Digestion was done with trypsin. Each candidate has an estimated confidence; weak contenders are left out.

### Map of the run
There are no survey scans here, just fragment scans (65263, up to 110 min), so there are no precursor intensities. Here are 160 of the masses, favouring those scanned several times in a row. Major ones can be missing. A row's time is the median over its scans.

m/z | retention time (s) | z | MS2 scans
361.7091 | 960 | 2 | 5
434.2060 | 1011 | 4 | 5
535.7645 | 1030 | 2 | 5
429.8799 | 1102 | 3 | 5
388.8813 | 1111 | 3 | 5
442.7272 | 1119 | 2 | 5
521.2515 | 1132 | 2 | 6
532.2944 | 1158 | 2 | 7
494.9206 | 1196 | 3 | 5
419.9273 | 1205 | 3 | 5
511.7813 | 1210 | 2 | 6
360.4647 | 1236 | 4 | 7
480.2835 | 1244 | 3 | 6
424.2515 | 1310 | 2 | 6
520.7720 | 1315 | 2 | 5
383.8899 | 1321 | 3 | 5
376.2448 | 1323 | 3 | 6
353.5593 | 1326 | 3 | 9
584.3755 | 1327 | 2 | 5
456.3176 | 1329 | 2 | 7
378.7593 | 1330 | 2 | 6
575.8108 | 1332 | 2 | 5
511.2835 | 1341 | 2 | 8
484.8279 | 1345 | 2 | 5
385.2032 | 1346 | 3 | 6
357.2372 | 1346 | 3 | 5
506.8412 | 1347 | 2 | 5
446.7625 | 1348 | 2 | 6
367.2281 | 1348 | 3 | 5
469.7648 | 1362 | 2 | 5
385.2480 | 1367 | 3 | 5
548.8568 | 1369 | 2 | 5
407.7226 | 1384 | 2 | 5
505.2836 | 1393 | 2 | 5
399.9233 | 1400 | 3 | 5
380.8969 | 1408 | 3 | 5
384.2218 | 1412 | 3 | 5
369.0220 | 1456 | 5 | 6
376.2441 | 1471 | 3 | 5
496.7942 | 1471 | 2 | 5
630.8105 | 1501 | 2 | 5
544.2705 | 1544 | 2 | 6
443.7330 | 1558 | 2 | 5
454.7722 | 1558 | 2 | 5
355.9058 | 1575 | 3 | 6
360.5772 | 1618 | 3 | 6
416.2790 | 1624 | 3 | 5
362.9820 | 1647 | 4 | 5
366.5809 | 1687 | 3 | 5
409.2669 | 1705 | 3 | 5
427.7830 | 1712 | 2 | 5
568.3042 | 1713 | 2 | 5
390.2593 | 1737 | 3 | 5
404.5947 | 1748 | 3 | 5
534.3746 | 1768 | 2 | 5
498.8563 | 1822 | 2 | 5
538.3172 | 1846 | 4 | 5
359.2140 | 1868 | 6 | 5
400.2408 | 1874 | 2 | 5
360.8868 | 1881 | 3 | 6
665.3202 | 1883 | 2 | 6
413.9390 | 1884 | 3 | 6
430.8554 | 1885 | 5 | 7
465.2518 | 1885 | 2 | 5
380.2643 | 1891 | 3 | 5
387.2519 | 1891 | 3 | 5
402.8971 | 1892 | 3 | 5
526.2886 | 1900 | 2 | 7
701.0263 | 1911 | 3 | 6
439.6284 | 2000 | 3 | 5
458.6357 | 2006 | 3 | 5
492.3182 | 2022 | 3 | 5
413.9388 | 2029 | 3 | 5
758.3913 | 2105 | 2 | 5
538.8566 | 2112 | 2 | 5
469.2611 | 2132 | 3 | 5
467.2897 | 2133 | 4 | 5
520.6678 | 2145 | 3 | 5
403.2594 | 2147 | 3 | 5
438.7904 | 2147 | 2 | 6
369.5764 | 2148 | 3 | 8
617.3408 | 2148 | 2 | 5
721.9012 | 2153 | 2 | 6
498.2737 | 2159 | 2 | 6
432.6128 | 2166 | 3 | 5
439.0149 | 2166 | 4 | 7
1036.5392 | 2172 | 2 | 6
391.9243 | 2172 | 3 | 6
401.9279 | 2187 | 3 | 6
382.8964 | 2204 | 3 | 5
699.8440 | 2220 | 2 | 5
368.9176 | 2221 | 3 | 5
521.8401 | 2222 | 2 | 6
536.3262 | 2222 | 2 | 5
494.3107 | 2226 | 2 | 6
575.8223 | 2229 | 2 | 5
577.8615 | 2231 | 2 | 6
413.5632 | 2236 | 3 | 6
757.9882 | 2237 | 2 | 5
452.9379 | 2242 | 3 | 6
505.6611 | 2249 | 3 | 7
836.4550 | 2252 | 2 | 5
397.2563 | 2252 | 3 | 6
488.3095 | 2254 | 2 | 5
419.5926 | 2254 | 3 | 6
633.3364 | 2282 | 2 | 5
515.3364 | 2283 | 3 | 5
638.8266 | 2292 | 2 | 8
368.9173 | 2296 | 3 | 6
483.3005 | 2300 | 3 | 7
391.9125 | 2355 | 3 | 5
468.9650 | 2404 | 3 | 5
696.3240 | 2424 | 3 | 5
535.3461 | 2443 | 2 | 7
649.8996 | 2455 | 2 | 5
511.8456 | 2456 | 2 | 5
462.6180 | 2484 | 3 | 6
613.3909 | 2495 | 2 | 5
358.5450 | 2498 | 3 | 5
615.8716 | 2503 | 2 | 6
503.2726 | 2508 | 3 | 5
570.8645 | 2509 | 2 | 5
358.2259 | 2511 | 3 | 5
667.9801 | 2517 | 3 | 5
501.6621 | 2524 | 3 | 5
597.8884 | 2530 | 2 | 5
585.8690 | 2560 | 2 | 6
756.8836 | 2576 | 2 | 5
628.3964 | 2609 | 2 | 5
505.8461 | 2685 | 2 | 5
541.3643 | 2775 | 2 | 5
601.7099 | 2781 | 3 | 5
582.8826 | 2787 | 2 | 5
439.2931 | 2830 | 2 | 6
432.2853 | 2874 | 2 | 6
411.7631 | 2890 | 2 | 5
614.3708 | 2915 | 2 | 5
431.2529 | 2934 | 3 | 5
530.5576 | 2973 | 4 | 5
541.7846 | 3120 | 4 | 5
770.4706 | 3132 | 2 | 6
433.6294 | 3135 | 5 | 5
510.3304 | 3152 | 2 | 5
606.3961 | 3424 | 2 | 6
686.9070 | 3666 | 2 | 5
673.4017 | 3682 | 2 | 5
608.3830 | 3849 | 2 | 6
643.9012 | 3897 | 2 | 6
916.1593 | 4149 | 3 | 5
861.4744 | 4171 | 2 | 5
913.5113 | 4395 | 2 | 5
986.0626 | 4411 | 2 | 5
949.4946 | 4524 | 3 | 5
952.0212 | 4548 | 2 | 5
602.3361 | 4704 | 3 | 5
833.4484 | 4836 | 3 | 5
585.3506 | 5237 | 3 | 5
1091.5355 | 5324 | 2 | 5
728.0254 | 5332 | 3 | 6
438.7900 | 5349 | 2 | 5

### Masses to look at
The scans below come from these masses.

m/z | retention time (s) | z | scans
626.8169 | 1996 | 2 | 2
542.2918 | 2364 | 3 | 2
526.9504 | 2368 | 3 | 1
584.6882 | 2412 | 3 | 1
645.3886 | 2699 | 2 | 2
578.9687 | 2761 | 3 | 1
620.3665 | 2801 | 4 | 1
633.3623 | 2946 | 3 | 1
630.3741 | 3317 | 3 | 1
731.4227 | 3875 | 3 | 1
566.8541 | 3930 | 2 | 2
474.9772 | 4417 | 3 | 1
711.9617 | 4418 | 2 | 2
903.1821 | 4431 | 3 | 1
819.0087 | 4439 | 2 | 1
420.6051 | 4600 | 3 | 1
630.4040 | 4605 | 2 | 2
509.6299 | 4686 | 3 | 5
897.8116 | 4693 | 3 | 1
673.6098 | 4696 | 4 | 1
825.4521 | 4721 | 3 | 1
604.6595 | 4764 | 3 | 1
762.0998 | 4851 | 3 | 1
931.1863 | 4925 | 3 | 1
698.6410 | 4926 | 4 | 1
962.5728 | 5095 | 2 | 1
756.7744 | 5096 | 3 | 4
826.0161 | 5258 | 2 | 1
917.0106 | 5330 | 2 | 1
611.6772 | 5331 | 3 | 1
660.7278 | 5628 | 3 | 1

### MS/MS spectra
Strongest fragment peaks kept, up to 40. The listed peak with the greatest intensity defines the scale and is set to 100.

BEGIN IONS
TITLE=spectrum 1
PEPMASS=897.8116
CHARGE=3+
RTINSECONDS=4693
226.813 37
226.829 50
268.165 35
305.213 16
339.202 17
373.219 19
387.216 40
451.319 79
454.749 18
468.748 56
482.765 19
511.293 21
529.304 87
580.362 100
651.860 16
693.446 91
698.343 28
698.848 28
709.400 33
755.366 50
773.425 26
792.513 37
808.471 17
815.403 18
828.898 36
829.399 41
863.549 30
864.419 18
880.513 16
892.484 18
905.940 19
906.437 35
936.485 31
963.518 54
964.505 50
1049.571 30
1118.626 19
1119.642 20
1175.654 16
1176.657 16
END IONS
Proposed peptide: (tmtpro)-SHPFYISGSDNFATAVIEK(tmtpro) - firm
Fragment annotation:
- tag ion, 305.213
- b4^2+, 387.216
- y1, 451.319
- b5^2+, 468.748
- b2-H2O, 511.293
- b2, 529.304
- y2, 580.362
- y3, 693.446
- b10^2+, 698.343
- b10^2+ 13C, 698.848
- b11^2+, 755.366
- b4, 773.425
- y4, 792.513
- b12^2+, 828.898
- b12^2+ 13C, 829.399
- y5, 863.549
- b13^2+, 864.419
- b14-H2O^2+, 905.940
- b14-NH3^2+, 906.437
- b5, 936.485
- b6, 1049.571

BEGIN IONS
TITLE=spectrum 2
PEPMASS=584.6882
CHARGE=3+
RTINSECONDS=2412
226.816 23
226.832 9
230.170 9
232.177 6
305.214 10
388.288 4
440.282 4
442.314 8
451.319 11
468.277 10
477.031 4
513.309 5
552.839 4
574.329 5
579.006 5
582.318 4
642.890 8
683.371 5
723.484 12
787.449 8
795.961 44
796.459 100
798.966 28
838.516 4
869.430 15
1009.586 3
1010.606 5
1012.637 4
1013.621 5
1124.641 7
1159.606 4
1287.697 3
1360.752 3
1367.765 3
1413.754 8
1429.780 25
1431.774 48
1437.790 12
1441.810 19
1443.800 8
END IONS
Proposed peptide: (tmtpro)-YNTADK(tmtpro)K(tmtpro) - fair
Fragment annotation:
- tag ion, 305.214
- a1, 440.282
- y2^2+, 442.314
- y1, 451.319
- b1, 468.277
- prec-NH3^3+, 579.006
- b2, 582.318
- y6^2+, 642.890
- b3, 683.371
- b5, 869.430

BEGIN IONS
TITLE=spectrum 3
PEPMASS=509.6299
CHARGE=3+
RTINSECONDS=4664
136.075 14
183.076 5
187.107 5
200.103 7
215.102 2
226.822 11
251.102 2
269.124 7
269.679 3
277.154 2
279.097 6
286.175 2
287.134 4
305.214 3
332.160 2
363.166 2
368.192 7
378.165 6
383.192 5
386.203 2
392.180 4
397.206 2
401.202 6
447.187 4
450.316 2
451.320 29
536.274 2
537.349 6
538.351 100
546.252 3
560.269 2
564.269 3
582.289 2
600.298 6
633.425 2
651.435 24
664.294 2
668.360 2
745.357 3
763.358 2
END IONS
Proposed peptide: AQSVVDYLISK(tmtpro) - firm
Fragment annotation:
- immonium Y, 136.075
- b2-NH3, 183.076
- internal SV, 187.107
- b2, 200.103
- internal VD, 215.102
- internal DY-CO, 251.102
- b3-H2O, 269.124
- y2^2+, 269.679
- internal YL, 277.154
- internal DY, 279.097
- internal SVV, 286.175
- b3, 287.134
- tag ion, 305.214
- b4-H2O, 368.192
- internal VDY, 378.165
- b4, 386.203
- internal DYL, 392.180
- internal SVVD, 401.202
- y1, 451.320
- y2, 538.351
- b6-H2O, 582.289
- b6, 600.298
- y3-H2O, 633.425
- y3, 651.435
- b7-H2O, 745.357
- b7, 763.358

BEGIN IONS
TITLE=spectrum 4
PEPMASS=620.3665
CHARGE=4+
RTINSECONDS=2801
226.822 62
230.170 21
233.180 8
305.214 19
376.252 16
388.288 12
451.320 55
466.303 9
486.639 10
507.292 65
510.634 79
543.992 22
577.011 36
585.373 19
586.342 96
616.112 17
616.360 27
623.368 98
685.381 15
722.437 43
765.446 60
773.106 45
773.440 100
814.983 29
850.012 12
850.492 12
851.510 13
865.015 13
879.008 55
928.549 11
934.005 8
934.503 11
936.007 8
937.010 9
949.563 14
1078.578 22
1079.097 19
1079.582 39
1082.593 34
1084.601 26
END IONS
Proposed peptide: (tmtpro)-K(tmtpro)GHVRPMDVQVGDK(tmtpro) - good
Fragment annotation:
- tag ion, 305.214
- y1, 451.320
- b3^2+, 466.303
- b8^3+, 510.634
- b5-NH3^2+, 585.373
- b10^3+, 586.342
- prec-NH3^4+, 616.112
- prec-NH3^4+ 13C, 616.360
- y3, 623.368
- y4, 722.437
- b8^2+, 765.446
- b9^2+, 814.983
- y5, 850.492
- b10^2+, 879.008
- b11^2+, 928.549
- y6, 949.563

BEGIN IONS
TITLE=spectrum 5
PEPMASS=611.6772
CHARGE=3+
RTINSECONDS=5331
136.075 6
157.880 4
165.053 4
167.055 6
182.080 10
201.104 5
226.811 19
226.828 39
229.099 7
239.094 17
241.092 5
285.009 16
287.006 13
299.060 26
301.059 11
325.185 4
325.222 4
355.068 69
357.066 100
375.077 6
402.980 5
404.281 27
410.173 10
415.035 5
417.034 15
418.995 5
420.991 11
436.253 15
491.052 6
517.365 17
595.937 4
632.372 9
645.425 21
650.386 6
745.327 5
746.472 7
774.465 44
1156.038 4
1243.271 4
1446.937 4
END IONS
Proposed peptide: (tmtpro)-VLQEPPLQLTPMY - firm
Fragment annotation:
- immonium Y, 136.075
- y1, 182.080
- b1, 404.281
- y3, 410.173
- internal PPLQ, 436.253
- b2, 517.365
- b3, 645.425
- internal PPLQLT, 650.386
- a4, 746.472
- b4, 774.465

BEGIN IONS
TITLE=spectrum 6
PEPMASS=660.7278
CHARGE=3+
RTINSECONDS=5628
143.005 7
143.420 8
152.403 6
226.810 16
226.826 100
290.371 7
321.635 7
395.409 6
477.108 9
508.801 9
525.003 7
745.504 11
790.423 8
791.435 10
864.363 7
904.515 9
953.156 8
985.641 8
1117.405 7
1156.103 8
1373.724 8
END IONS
Proposed peptide: no confident match

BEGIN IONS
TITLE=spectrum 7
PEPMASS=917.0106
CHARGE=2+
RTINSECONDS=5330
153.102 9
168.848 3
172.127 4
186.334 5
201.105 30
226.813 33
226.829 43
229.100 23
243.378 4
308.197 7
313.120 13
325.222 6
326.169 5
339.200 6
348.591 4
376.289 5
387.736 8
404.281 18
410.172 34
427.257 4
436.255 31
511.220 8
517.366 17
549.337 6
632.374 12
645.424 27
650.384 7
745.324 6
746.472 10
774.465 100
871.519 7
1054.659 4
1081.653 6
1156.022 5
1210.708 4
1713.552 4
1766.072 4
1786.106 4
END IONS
The same neutral mass as scan 5, in a different charge state and at about the same time. Recurring here: scan 5's b1, b2, b3, b4 and y3.
Proposed peptide: (tmtpro)-VLQEPPLQLTPMY - firm
Fragment annotation:
- internal PM-CO, 201.105
- internal PM, 229.100
- internal PPL, 308.197
- y2, 313.120
- internal PLQ, 339.200
- a1, 376.289
- b1, 404.281
- y3, 410.172
- internal PPLQ, 436.255
- y4, 511.220
- b2, 517.366
- internal PPLQL, 549.337
- b3, 645.424
- internal PPLQLT, 650.384
- a4, 746.472
- b4, 774.465
- b5, 871.519
- b7, 1081.653

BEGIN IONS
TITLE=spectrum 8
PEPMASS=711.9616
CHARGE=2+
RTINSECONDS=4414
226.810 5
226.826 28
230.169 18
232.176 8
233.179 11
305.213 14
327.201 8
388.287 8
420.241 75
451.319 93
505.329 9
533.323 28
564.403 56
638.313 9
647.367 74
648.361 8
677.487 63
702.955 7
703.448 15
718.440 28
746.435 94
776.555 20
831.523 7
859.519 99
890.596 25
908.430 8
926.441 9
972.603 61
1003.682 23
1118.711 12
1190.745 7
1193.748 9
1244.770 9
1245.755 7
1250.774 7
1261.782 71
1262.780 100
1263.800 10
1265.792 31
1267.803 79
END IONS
Proposed peptide: (tmtpro)-DINVLIK(tmtpro) - good
Fragment annotation:
- tag ion, 305.213
- internal INV, 327.201
- b1, 420.241
- y1, 451.319
- a2, 505.329
- b2, 533.323
- y2, 564.403
- b3, 647.367
- y3, 677.487
- prec-H2O^2+, 702.955
- prec-NH3^2+, 703.448
- a4, 718.440
- b4, 746.435
- y4, 776.555
- a5, 831.523
- b5, 859.519
- y5, 890.596
- b6, 972.603
- y6, 1003.682

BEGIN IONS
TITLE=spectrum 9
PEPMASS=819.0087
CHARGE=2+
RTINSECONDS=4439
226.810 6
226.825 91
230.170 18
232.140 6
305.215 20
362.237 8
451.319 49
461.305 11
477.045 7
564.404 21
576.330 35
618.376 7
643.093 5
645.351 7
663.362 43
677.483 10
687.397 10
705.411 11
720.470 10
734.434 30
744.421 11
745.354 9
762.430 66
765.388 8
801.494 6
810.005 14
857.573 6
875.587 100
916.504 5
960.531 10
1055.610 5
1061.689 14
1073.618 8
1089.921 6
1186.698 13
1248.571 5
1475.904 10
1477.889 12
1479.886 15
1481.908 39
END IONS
Proposed peptide: (tmtpro)-GVDSVPTLLK(tmtpro) - firm
Fragment annotation:
- tag ion, 305.215
- b1, 362.237
- y1, 451.319
- b2, 461.305
- y2, 564.404
- b3, 576.330
- b4-H2O, 645.351
- b4, 663.362
- y3, 677.483
- a5, 734.434
- b5-H2O, 744.421
- b5, 762.430
- prec-H2O^2+, 810.005
- y5-H2O, 857.573
- y5, 875.587
- b7, 960.531
- b8-H2O, 1055.610
- y7, 1061.689
- b8, 1073.618
- b9, 1186.698

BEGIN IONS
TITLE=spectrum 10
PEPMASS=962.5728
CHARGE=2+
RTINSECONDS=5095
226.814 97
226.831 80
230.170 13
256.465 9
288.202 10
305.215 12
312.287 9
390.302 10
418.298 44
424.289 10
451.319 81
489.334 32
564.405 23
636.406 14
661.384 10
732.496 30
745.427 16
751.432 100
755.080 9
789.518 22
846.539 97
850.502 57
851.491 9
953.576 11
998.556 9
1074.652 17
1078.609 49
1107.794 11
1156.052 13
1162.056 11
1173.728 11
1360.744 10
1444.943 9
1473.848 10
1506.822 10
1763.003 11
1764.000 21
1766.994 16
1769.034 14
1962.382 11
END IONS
Proposed peptide: (tmtpro)-LAFDVIN(deam)GGPALK(tmtpro) - firm
Fragment annotation:
- tag ion, 305.215
- a1, 390.302
- b1, 418.298
- y1, 451.319
- b2, 489.334
- y2, 564.405
- b3, 636.406
- y4, 732.496
- b4, 751.432
- y5, 789.518
- y6, 846.539
- b5, 850.502
- prec-H2O^2+, 953.576
- y8, 1074.652
- b7, 1078.609
- y9, 1173.728
- b11, 1360.744

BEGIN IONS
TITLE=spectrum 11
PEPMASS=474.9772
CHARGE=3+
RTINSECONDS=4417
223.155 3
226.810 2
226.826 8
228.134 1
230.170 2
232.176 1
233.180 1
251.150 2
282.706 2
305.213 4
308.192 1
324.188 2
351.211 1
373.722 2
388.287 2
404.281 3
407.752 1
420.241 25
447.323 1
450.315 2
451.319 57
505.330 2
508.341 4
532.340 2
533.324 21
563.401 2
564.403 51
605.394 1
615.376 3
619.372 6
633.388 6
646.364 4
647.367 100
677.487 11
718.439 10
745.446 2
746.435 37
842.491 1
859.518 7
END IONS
The same neutral mass as scan 8, at another charge and at about the same time. Shared peaks include scan 8's b1, b2, b3, b4, b5, y1, y2 and y3.
Proposed peptide: (tmtpro)-DINVLIK(tmtpro) - good
Fragment annotation:
- internal IN, 228.134
- y2^2+, 282.706
- tag ion, 305.213
- b1, 420.241
- y1, 451.319
- a2, 505.330
- b2, 533.324
- y2, 564.403
- a3, 619.372
- b3, 647.367
- y3, 677.487
- a4, 718.439
- b4, 746.435
- b5-NH3, 842.491
- b5, 859.518

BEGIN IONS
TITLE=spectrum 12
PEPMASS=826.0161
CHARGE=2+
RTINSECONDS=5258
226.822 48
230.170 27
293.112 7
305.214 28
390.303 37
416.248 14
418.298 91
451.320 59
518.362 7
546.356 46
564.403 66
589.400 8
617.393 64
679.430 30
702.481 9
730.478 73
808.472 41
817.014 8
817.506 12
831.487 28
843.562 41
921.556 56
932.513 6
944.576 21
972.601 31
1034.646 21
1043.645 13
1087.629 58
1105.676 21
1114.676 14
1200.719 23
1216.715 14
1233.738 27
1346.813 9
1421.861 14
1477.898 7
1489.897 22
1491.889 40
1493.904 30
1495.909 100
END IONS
Proposed peptide: (tmtpro)-IQAIIEDIK(tmtpro) - firm
Fragment annotation:
- tag ion, 305.214
- a1, 390.303
- b1, 418.298
- y1, 451.320
- a2, 518.362
- b2, 546.356
- y2, 564.403
- a3, 589.400
- b3, 617.393
- y3, 679.430
- a4, 702.481
- b4, 730.478
- y4, 808.472
- prec-H2O^2+, 817.014
- prec-NH3^2+, 817.506
- b5, 843.562
- y5, 921.556
- b6, 972.601
- y6, 1034.646
- b7, 1087.629
- y7, 1105.676
- b8, 1200.719
- y8-NH3, 1216.715
- y8, 1233.738

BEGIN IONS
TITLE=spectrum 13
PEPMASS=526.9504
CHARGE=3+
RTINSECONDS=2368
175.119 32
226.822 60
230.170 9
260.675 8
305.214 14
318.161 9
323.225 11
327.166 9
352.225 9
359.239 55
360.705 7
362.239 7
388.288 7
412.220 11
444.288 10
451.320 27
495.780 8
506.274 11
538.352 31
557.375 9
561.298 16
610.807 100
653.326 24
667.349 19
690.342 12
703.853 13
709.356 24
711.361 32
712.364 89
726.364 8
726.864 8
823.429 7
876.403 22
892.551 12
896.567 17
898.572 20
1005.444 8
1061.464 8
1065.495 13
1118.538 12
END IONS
Proposed peptide: (tmtpro)-RLEGEESDLAR - firm
Fragment annotation:
- y1, 175.119
- tag ion, 305.214
- b3^2+, 352.225
- y3, 359.239
- b2-NH3, 557.375
- y5, 561.298
- b8^2+, 610.807
- b9^2+, 667.349
- y6, 690.342
- y8, 876.403
- y9, 1005.444
- y10, 1118.538

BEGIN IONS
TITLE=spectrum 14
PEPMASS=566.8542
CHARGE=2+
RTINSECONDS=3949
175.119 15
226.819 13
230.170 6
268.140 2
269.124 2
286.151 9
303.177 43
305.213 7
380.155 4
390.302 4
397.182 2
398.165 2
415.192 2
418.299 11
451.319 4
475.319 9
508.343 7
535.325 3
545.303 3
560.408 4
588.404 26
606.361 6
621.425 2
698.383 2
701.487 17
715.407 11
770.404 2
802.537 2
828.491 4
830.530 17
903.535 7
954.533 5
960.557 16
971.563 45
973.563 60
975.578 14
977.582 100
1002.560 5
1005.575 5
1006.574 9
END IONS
Proposed peptide: (tmtpro)-LGLLEQR - firm
Fragment annotation:
- y1, 175.119
- y2-NH3, 286.151
- y2, 303.177
- tag ion, 305.213
- a1, 390.302
- y3-NH3, 415.192
- b1, 418.299
- b2, 475.319
- y4, 545.303
- a3, 560.408
- b3, 588.404
- y6-NH3, 698.383
- b4, 701.487
- y6, 715.407
- a5, 802.537
- b5, 830.530

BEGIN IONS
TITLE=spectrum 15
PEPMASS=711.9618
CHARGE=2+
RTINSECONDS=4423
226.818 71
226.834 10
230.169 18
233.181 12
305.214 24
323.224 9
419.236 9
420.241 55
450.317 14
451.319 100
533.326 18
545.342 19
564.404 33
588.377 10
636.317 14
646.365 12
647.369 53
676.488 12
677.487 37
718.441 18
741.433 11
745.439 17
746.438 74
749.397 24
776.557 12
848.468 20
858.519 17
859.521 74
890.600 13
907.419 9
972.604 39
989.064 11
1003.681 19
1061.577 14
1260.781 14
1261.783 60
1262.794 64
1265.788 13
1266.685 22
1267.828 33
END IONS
Same precursor as scan 8 and at about the same time. Shared peaks include that scan's b5, b6, y1, y2, y3, y4, y5 and y6.
Proposed peptide: (tmtpro)-DINVLIK(tmtpro) - good
Fragment annotation:
- tag ion, 305.214
- b1, 420.241
- y1, 451.319
- b2, 533.326
- y2, 564.404
- b3, 647.369
- y3, 677.487
- a4, 718.441
- b4, 746.438
- y4, 776.557
- b5, 859.521
- y5, 890.600
- b6, 972.604
- y6, 1003.681
Probably co-isolated: (tmtpro)-ESDLVVGGVLITGHK(tmtpro) (3+, m/z 711.42): y2 588.377, b3 636.317, b4 749.397, b5 848.468, b8 1061.577

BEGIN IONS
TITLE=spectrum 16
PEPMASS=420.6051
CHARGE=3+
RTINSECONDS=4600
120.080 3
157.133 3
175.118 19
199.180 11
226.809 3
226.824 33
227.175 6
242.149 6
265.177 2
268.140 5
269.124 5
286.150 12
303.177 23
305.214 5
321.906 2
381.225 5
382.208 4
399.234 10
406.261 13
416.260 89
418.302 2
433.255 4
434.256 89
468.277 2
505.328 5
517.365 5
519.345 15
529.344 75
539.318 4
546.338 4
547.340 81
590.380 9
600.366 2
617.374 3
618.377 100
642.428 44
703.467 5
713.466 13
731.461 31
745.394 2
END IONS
Proposed peptide: (tmtpro)-EIALILQR - tentative; (tmtpro)-EIAIILQR - tentative
Mass alone cannot separate the I and L versions.
Fragment annotation (first sequence):
- y1, 175.118
- internal LI-CO, 199.180
- internal LI, 227.175
- internal LQ, 242.149
- y4^2+, 265.177
- y2-NH3, 286.150
- y2, 303.177
- tag ion, 305.214
- y3-NH3, 399.234
- a1, 406.261
- y3, 416.260
- b1, 434.256
- a2, 519.345
- y4, 529.344
- b2, 547.340
- a3, 590.380
- b3-H2O, 600.366
- b3, 618.377
- y5, 642.428
- a4, 703.467
- y6, 713.466
- b4, 731.461

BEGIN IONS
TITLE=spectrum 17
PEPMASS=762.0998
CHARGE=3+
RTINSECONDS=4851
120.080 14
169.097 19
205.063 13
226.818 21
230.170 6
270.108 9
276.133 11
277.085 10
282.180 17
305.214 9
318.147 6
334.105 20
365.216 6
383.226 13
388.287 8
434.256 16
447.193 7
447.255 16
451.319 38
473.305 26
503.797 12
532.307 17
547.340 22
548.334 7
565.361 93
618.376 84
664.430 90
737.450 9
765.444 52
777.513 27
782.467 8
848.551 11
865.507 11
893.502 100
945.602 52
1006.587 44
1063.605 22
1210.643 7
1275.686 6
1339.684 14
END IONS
Proposed peptide: (tmtpro)-ELAFQIGM(ox)EPAIVNK(tmtpro) - firm
Fragment annotation:
- immonium F, 120.080
- internal PA, 169.097
- internal GM(ox), 205.063
- internal FQ, 276.133
- internal M(ox)E, 277.085
- internal PAI, 282.180
- tag ion, 305.214
- internal IGM(ox), 318.147
- internal GM(ox)E, 334.105
- b1, 434.256
- internal IGM(ox)E, 447.193
- y1, 451.319
- y6^2+, 473.305
- b2, 547.340
- y2-NH3, 548.334
- y2, 565.361
- b3, 618.376
- y3, 664.430
- a4, 737.450
- b4, 765.444
- y4, 777.513
- y5, 848.551
- a5, 865.507
- b5, 893.502
- y6, 945.602
- b6, 1006.587
- b7, 1063.605
- b8, 1210.643
- b9-CH4SO, 1275.686
- b9, 1339.684

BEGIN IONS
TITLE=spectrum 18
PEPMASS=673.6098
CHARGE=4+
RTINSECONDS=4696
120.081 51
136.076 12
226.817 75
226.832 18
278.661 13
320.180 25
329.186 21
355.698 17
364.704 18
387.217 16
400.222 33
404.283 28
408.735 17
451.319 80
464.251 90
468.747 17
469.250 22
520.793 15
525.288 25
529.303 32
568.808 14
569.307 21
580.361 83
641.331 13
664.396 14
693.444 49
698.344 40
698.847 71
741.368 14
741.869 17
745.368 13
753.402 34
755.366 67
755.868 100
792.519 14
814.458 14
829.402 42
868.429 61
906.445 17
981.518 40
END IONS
Same neutral mass as scan 1, in a different charge state and at about the same time. The peaks in common include that scan's b4^2+, b5^2+, b10^2+, b11^2+, y1, y2, y3 and y4.
Proposed peptide: (tmtpro)-SHPFYISGSDNFATAVIEK(tmtpro) - firm
Fragment annotation:
- immonium F, 120.081
- immonium Y, 136.076
- b4^2+, 387.217
- y1, 451.319
- b5^2+, 468.747
- b6^2+, 525.288
- b2, 529.303
- b7^2+, 568.808
- y2, 580.361
- y3, 693.444
- b10^2+, 698.344
- b11^2+, 755.366
- b11^2+ 13C, 755.868
- y4, 792.519

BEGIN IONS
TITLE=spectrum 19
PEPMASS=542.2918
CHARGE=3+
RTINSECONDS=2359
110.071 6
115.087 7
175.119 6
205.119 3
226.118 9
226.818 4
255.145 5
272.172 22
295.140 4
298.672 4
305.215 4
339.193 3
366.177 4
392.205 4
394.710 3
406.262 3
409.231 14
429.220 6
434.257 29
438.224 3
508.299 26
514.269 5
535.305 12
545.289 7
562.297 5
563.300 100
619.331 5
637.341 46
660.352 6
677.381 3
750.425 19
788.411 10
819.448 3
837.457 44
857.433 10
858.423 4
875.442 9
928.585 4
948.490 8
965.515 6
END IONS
Proposed peptide: (tmtpro)-EEPQSIEVHPR - firm
Fragment annotation:
- immonium H, 110.071
- y1, 175.119
- y3^2+, 205.119
- internal PQ, 226.118
- y2-NH3, 255.145
- y2, 272.172
- tag ion, 305.215
- internal EVH, 366.177
- y3-NH3, 392.205
- a1, 406.262
- y3, 409.231
- b1, 434.257
- y4, 508.299
- a2, 535.305
- b2-H2O, 545.289
- b2, 563.300
- y5-H2O, 619.331
- y5, 637.341
- b3, 660.352
- y6, 750.425
- b4, 788.411
- y7-H2O, 819.448
- y7, 837.457
- b5-H2O, 857.433
- b5-NH3, 858.423
- b5, 875.442
- y8-NH3, 948.490
- y8, 965.515

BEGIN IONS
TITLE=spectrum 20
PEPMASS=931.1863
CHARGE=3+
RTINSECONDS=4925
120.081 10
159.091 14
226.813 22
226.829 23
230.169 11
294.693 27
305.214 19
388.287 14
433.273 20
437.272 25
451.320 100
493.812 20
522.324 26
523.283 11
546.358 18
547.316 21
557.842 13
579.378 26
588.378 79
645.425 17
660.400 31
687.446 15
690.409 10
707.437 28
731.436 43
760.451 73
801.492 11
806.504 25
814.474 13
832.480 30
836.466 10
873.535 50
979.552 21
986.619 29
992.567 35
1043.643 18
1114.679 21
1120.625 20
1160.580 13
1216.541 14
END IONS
Proposed peptide: (tmtpro)-AGLVDILGASGAENVQGEVQQK(tmtpro) - firm
Fragment annotation:
- tag ion, 305.214
- b2, 433.273
- y1, 451.320
- b3, 546.358
- y2, 579.378
- b4, 645.425
- y3-NH3, 690.409
- y3, 707.437
- b5, 760.451
- y4, 806.504
- b6, 873.535
- b7, 986.619
- y6, 992.567
- b8, 1043.643
- b9, 1114.679
- y7, 1120.625

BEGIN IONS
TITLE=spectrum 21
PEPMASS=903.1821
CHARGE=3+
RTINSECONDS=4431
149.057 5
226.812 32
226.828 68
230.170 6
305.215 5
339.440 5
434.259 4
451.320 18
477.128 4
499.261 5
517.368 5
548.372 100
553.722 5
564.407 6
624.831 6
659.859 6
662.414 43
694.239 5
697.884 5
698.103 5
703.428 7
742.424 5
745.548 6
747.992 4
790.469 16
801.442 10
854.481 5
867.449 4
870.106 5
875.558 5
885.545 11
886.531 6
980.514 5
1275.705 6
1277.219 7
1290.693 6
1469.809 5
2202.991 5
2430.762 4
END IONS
Proposed peptide: unassigned

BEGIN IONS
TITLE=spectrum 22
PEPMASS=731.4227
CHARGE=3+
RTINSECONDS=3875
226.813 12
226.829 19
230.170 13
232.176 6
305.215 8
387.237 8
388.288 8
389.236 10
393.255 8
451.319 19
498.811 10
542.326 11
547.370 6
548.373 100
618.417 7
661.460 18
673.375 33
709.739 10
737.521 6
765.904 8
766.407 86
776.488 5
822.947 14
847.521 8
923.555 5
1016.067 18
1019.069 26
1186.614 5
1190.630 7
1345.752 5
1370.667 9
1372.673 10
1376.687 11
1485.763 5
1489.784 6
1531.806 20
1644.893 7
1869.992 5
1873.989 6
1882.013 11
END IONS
Proposed peptide: (tmtpro)-K(tmtpro)MQSFDADIPK(tmtpro) - firm
Fragment annotation:
- tag ion, 305.215
- y1, 451.319
- b3^2+, 498.811
- b4^2+, 542.326
- y2, 548.373
- y3, 661.460
- b6^2+, 673.375
- b1, 737.521
- b8^2+, 766.407
- y4, 776.488
- b9^2+, 822.947
- y5, 847.521
- b6, 1345.752
- b8, 1531.806
- b9, 1644.893

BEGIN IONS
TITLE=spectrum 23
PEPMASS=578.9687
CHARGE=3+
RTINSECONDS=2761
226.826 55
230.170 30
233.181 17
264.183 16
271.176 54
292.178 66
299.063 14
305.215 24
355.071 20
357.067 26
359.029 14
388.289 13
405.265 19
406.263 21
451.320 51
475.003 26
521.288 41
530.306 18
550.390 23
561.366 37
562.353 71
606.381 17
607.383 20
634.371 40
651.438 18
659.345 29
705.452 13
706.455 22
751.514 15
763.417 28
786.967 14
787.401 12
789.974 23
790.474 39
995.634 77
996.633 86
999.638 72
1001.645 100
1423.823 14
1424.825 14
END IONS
Proposed peptide: (tmtpro)-TDLENAQELNQR - firm
Fragment annotation:
- tag ion, 305.215
- b1, 406.263
- b2, 521.288
- y4, 530.306
- a3, 606.381
- b3, 634.371
- y5, 659.345
- b4, 763.417
- y6, 787.401

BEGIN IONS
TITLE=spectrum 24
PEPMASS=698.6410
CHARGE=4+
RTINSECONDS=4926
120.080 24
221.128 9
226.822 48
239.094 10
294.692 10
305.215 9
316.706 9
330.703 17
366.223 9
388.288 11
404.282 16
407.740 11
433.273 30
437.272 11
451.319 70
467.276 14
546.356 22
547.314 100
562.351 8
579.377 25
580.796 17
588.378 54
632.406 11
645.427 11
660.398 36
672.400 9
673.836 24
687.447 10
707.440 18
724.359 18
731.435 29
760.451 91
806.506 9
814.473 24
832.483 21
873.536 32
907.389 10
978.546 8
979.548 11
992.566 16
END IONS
The same neutral mass as scan 20, at another charge and at about the same time. The peaks in common include scan 20's b4, b5, b6, y1, y2, y3, y4 and y6.
Proposed peptide: (tmtpro)-AGLVDILGASGAENVQGEVQQK(tmtpro) - good
Fragment annotation:
- tag ion, 305.215
- b2, 433.273
- y1, 451.319
- b3, 546.356
- y2-NH3, 562.351
- y2, 579.377
- b4, 645.427
- y3, 707.440
- b5, 760.451
- y4, 806.506
- b6, 873.536
- y6, 992.566

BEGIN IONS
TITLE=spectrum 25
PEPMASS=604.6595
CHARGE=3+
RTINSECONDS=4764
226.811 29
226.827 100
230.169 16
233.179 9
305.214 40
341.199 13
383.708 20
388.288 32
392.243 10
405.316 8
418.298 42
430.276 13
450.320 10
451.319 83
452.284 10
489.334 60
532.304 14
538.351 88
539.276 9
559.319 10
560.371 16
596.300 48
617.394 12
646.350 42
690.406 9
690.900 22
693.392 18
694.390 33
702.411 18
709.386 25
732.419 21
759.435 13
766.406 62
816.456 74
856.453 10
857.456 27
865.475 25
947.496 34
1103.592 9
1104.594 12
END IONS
Proposed peptide: (tmtpro)-SM(ox)GLGVMGISEALAR - firm
Fragment annotation:
- tag ion, 305.214
- b1, 392.243
- y4, 430.276
- b3-CH4SO, 532.304
- b2, 539.276
- y5, 559.319
- b3, 596.300
- y6, 646.350
- b5-CH4SO, 702.411
- b4, 709.386
- y7, 759.435
- b5, 766.406
- y8, 816.456
- b6, 865.475
- y9, 947.496
- y11, 1103.592
- y11 13C, 1104.594

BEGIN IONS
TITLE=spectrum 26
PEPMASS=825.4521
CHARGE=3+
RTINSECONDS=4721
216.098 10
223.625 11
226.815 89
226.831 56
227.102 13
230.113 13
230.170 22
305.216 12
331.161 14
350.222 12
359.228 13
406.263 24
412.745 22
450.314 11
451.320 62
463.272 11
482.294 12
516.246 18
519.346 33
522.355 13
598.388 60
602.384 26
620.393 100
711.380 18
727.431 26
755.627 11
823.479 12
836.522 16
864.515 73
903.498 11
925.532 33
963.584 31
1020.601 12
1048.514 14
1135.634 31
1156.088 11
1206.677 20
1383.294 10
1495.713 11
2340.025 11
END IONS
Proposed peptide: (tmtpro)-TLTPFVGDANTQTPEFK(tmtpro) - firm
Fragment annotation:
- internal NT, 216.098
- internal PE, 227.102
- internal TQ, 230.113
- tag ion, 305.216
- internal TQT, 331.161
- b1, 406.263
- y4^2+, 412.745
- y1, 451.320
- y5^2+, 463.272
- internal PFVGD, 516.246
- b2, 519.346
- y2, 598.388
- b3-H2O, 602.384
- b3, 620.393
- y3, 727.431
- a5, 836.522
- b5, 864.515
- y5, 925.532
- b6, 963.584
- b7, 1020.601
- b8, 1135.634
- b9, 1206.677

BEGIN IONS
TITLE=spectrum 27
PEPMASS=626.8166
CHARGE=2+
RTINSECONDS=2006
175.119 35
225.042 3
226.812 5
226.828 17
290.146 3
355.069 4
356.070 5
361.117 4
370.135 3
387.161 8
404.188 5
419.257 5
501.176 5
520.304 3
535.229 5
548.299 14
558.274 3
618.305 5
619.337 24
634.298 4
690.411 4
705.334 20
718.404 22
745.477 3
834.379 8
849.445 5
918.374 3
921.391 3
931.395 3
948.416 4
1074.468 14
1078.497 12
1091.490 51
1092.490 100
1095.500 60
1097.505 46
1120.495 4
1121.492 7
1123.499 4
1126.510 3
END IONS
Proposed peptide: (tmtpro)-NEAVMNDR - firm
Fragment annotation:
- y1, 175.119
- y2, 290.146
- internal MND, 361.117
- y3-NH3, 387.161
- y3, 404.188
- b1, 419.257
- a2, 520.304
- y4, 535.229
- b2, 548.299
- prec-NH3^2+, 618.305
- b3, 619.337
- y5, 634.298
- a4, 690.411
- y6, 705.334
- b4, 718.404
- y7, 834.379
- b5, 849.445

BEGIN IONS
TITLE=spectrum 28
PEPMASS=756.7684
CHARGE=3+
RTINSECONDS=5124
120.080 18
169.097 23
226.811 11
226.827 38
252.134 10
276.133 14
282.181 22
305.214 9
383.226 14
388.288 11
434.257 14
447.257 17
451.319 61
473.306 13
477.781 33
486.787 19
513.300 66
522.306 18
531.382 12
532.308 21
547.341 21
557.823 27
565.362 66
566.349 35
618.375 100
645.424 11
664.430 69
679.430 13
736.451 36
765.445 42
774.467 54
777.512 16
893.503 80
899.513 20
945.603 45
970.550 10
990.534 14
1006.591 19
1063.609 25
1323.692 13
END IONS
Compared with scan 17, this peptide measures about 15.99 Da lighter. The peaks in common include that scan's b6, b7, y1, y2, y3, y4, y6 and y6^2+. Shifted by that mass: scan 17's b9 to 1323.692.
Proposed peptide: (tmtpro)-ELAFQIGMEPAIVNK(tmtpro) - firm
Fragment annotation:
- immonium F, 120.080
- internal PA, 169.097
- internal FQ, 276.133
- internal PAI, 282.181
- tag ion, 305.214
- b1, 434.257
- y1, 451.319
- y6^2+, 473.306
- b2, 547.341
- y2, 565.362
- b3, 618.375
- y3, 664.430
- b4, 765.445
- y4, 777.512
- b5, 893.503
- y6, 945.603
- b6, 1006.591
- b7, 1063.609
- b9, 1323.692

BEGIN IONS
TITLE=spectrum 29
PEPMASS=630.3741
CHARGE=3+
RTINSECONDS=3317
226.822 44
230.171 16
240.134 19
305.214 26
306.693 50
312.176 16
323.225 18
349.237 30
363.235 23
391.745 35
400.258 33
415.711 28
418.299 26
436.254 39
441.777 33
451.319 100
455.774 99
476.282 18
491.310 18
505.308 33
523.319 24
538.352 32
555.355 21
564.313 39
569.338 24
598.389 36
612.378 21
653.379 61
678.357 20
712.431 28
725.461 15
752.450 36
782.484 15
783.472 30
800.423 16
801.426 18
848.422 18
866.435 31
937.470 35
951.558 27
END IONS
Proposed peptide: (tmtpro)-IHGIGQVQVN(deam)SK(tmtpro) - firm
Fragment annotation:
- tag ion, 305.214
- b3^2+, 306.693
- b4^2+, 363.235
- b5^2+, 391.745
- b1, 418.299
- y1, 451.319
- b6^2+, 455.774
- b7^2+, 505.308
- y2, 538.352
- b2, 555.355
- b8^2+, 569.338
- b3, 612.378
- y3, 653.379
- b4, 725.461
- y4, 752.450
- b5, 782.484

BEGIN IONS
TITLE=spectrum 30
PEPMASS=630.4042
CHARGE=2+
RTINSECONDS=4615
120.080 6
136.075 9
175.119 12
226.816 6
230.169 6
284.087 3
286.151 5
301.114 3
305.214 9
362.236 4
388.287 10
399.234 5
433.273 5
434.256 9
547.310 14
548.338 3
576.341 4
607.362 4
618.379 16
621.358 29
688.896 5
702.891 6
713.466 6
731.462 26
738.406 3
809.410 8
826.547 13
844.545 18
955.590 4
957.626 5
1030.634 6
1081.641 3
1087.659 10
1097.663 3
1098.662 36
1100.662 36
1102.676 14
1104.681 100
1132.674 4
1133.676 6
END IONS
Proposed peptide: (tmtpro)-EIALILQR - tentative; (tmtpro)-EIAIILQR - tentative
Mass alone cannot separate the I and L versions.
Fragment annotation (first sequence):
- y1, 175.119
- y2-NH3, 286.151
- tag ion, 305.214
- y3-NH3, 399.234
- b1, 434.256
- b3, 618.379
- y6, 713.466
- b4, 731.462
- y7, 826.547
- b5, 844.545
- b6, 957.626

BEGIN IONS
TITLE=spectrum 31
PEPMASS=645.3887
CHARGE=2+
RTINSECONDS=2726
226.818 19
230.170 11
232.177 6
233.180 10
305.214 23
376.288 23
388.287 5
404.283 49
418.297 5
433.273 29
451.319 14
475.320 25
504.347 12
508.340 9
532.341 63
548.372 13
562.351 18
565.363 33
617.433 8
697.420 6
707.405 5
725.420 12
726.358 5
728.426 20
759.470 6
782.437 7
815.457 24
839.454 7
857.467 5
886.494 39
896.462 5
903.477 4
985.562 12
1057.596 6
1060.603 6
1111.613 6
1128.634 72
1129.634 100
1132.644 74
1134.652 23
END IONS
Proposed peptide: (tmtpro)-VASYGGK(tmtpro) - firm
Fragment annotation:
- tag ion, 305.214
- a1, 376.288
- b1, 404.283
- y1, 451.319
- b2, 475.320
- y2, 508.340
- b3, 562.351
- y3, 565.363
- a4, 697.420
- b4-H2O, 707.405
- b4, 725.420
- y4, 728.426
- b5, 782.437
- y5, 815.457
- b6, 839.454
- y6, 886.494

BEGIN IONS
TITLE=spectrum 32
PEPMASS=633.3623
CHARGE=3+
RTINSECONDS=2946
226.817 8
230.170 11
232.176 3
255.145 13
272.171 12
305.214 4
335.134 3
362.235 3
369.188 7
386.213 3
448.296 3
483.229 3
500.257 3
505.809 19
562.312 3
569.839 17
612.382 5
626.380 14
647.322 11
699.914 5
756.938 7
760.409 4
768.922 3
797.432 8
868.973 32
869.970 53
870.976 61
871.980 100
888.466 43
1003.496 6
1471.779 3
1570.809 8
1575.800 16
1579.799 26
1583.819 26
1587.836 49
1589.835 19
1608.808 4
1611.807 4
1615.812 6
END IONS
Proposed peptide: (tmtpro)-GTK(tmtpro)DQIFNNPR - firm
Fragment annotation:
- y2-NH3, 255.145
- y2, 272.171
- tag ion, 305.214
- b1, 362.235
- y3-NH3, 369.188
- y3, 386.213
- b3^2+, 448.296
- y4-NH3, 483.229
- y4, 500.257
- b4^2+, 505.809
- b5^2+, 569.839
- b6^2+, 626.380
- y5, 647.322
- b7^2+, 699.914
- b8^2+, 756.938
- y6, 760.409
- y10^2+, 768.922
- y7, 888.466
- y8, 1003.496

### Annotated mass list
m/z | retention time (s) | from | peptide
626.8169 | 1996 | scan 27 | (tmtpro)-NEAVMNDR
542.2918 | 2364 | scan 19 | (tmtpro)-EEPQSIEVHPR
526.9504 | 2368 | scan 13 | (tmtpro)-RLEGEESDLAR
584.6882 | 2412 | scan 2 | (tmtpro)-YNTADK(tmtpro)K(tmtpro) (uncertain)
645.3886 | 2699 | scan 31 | (tmtpro)-VASYGGK(tmtpro)
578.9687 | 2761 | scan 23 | (tmtpro)-TDLENAQELNQR
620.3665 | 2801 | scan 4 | (tmtpro)-K(tmtpro)GHVRPMDVQVGDK(tmtpro)
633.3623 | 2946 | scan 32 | (tmtpro)-GTK(tmtpro)DQIFNNPR
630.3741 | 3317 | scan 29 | (tmtpro)-IHGIGQVQVN(deam)SK(tmtpro)
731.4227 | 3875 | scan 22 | (tmtpro)-K(tmtpro)MQSFDADIPK(tmtpro)
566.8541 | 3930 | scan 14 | (tmtpro)-LGLLEQR
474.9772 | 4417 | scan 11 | (tmtpro)-DINVLIK(tmtpro)
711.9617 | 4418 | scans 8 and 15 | (tmtpro)-DINVLIK(tmtpro)
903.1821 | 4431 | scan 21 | not assigned
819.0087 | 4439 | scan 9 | (tmtpro)-GVDSVPTLLK(tmtpro)
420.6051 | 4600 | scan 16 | (tmtpro)-EIALILQR (I or L uncertain)
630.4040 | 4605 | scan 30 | (tmtpro)-EIALILQR (I or L uncertain)
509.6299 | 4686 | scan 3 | AQSVVDYLISK(tmtpro)
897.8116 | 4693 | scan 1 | (tmtpro)-SHPFYISGSDNFATAVIEK(tmtpro)
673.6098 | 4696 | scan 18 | (tmtpro)-SHPFYISGSDNFATAVIEK(tmtpro)
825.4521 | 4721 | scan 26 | (tmtpro)-TLTPFVGDANTQTPEFK(tmtpro)
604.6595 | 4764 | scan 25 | (tmtpro)-SM(ox)GLGVMGISEALAR
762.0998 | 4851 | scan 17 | (tmtpro)-ELAFQIGM(ox)EPAIVNK(tmtpro)
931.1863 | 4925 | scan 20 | (tmtpro)-AGLVDILGASGAENVQGEVQQK(tmtpro)
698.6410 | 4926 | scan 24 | (tmtpro)-AGLVDILGASGAENVQGEVQQK(tmtpro)
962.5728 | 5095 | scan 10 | (tmtpro)-LAFDVIN(deam)GGPALK(tmtpro)
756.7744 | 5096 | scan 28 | (tmtpro)-ELAFQIGMEPAIVNK(tmtpro)
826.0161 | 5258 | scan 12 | (tmtpro)-IQAIIEDIK(tmtpro)
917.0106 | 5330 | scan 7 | (tmtpro)-VLQEPPLQLTPMY
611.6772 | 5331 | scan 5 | (tmtpro)-VLQEPPLQLTPMY
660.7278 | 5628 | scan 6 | not assigned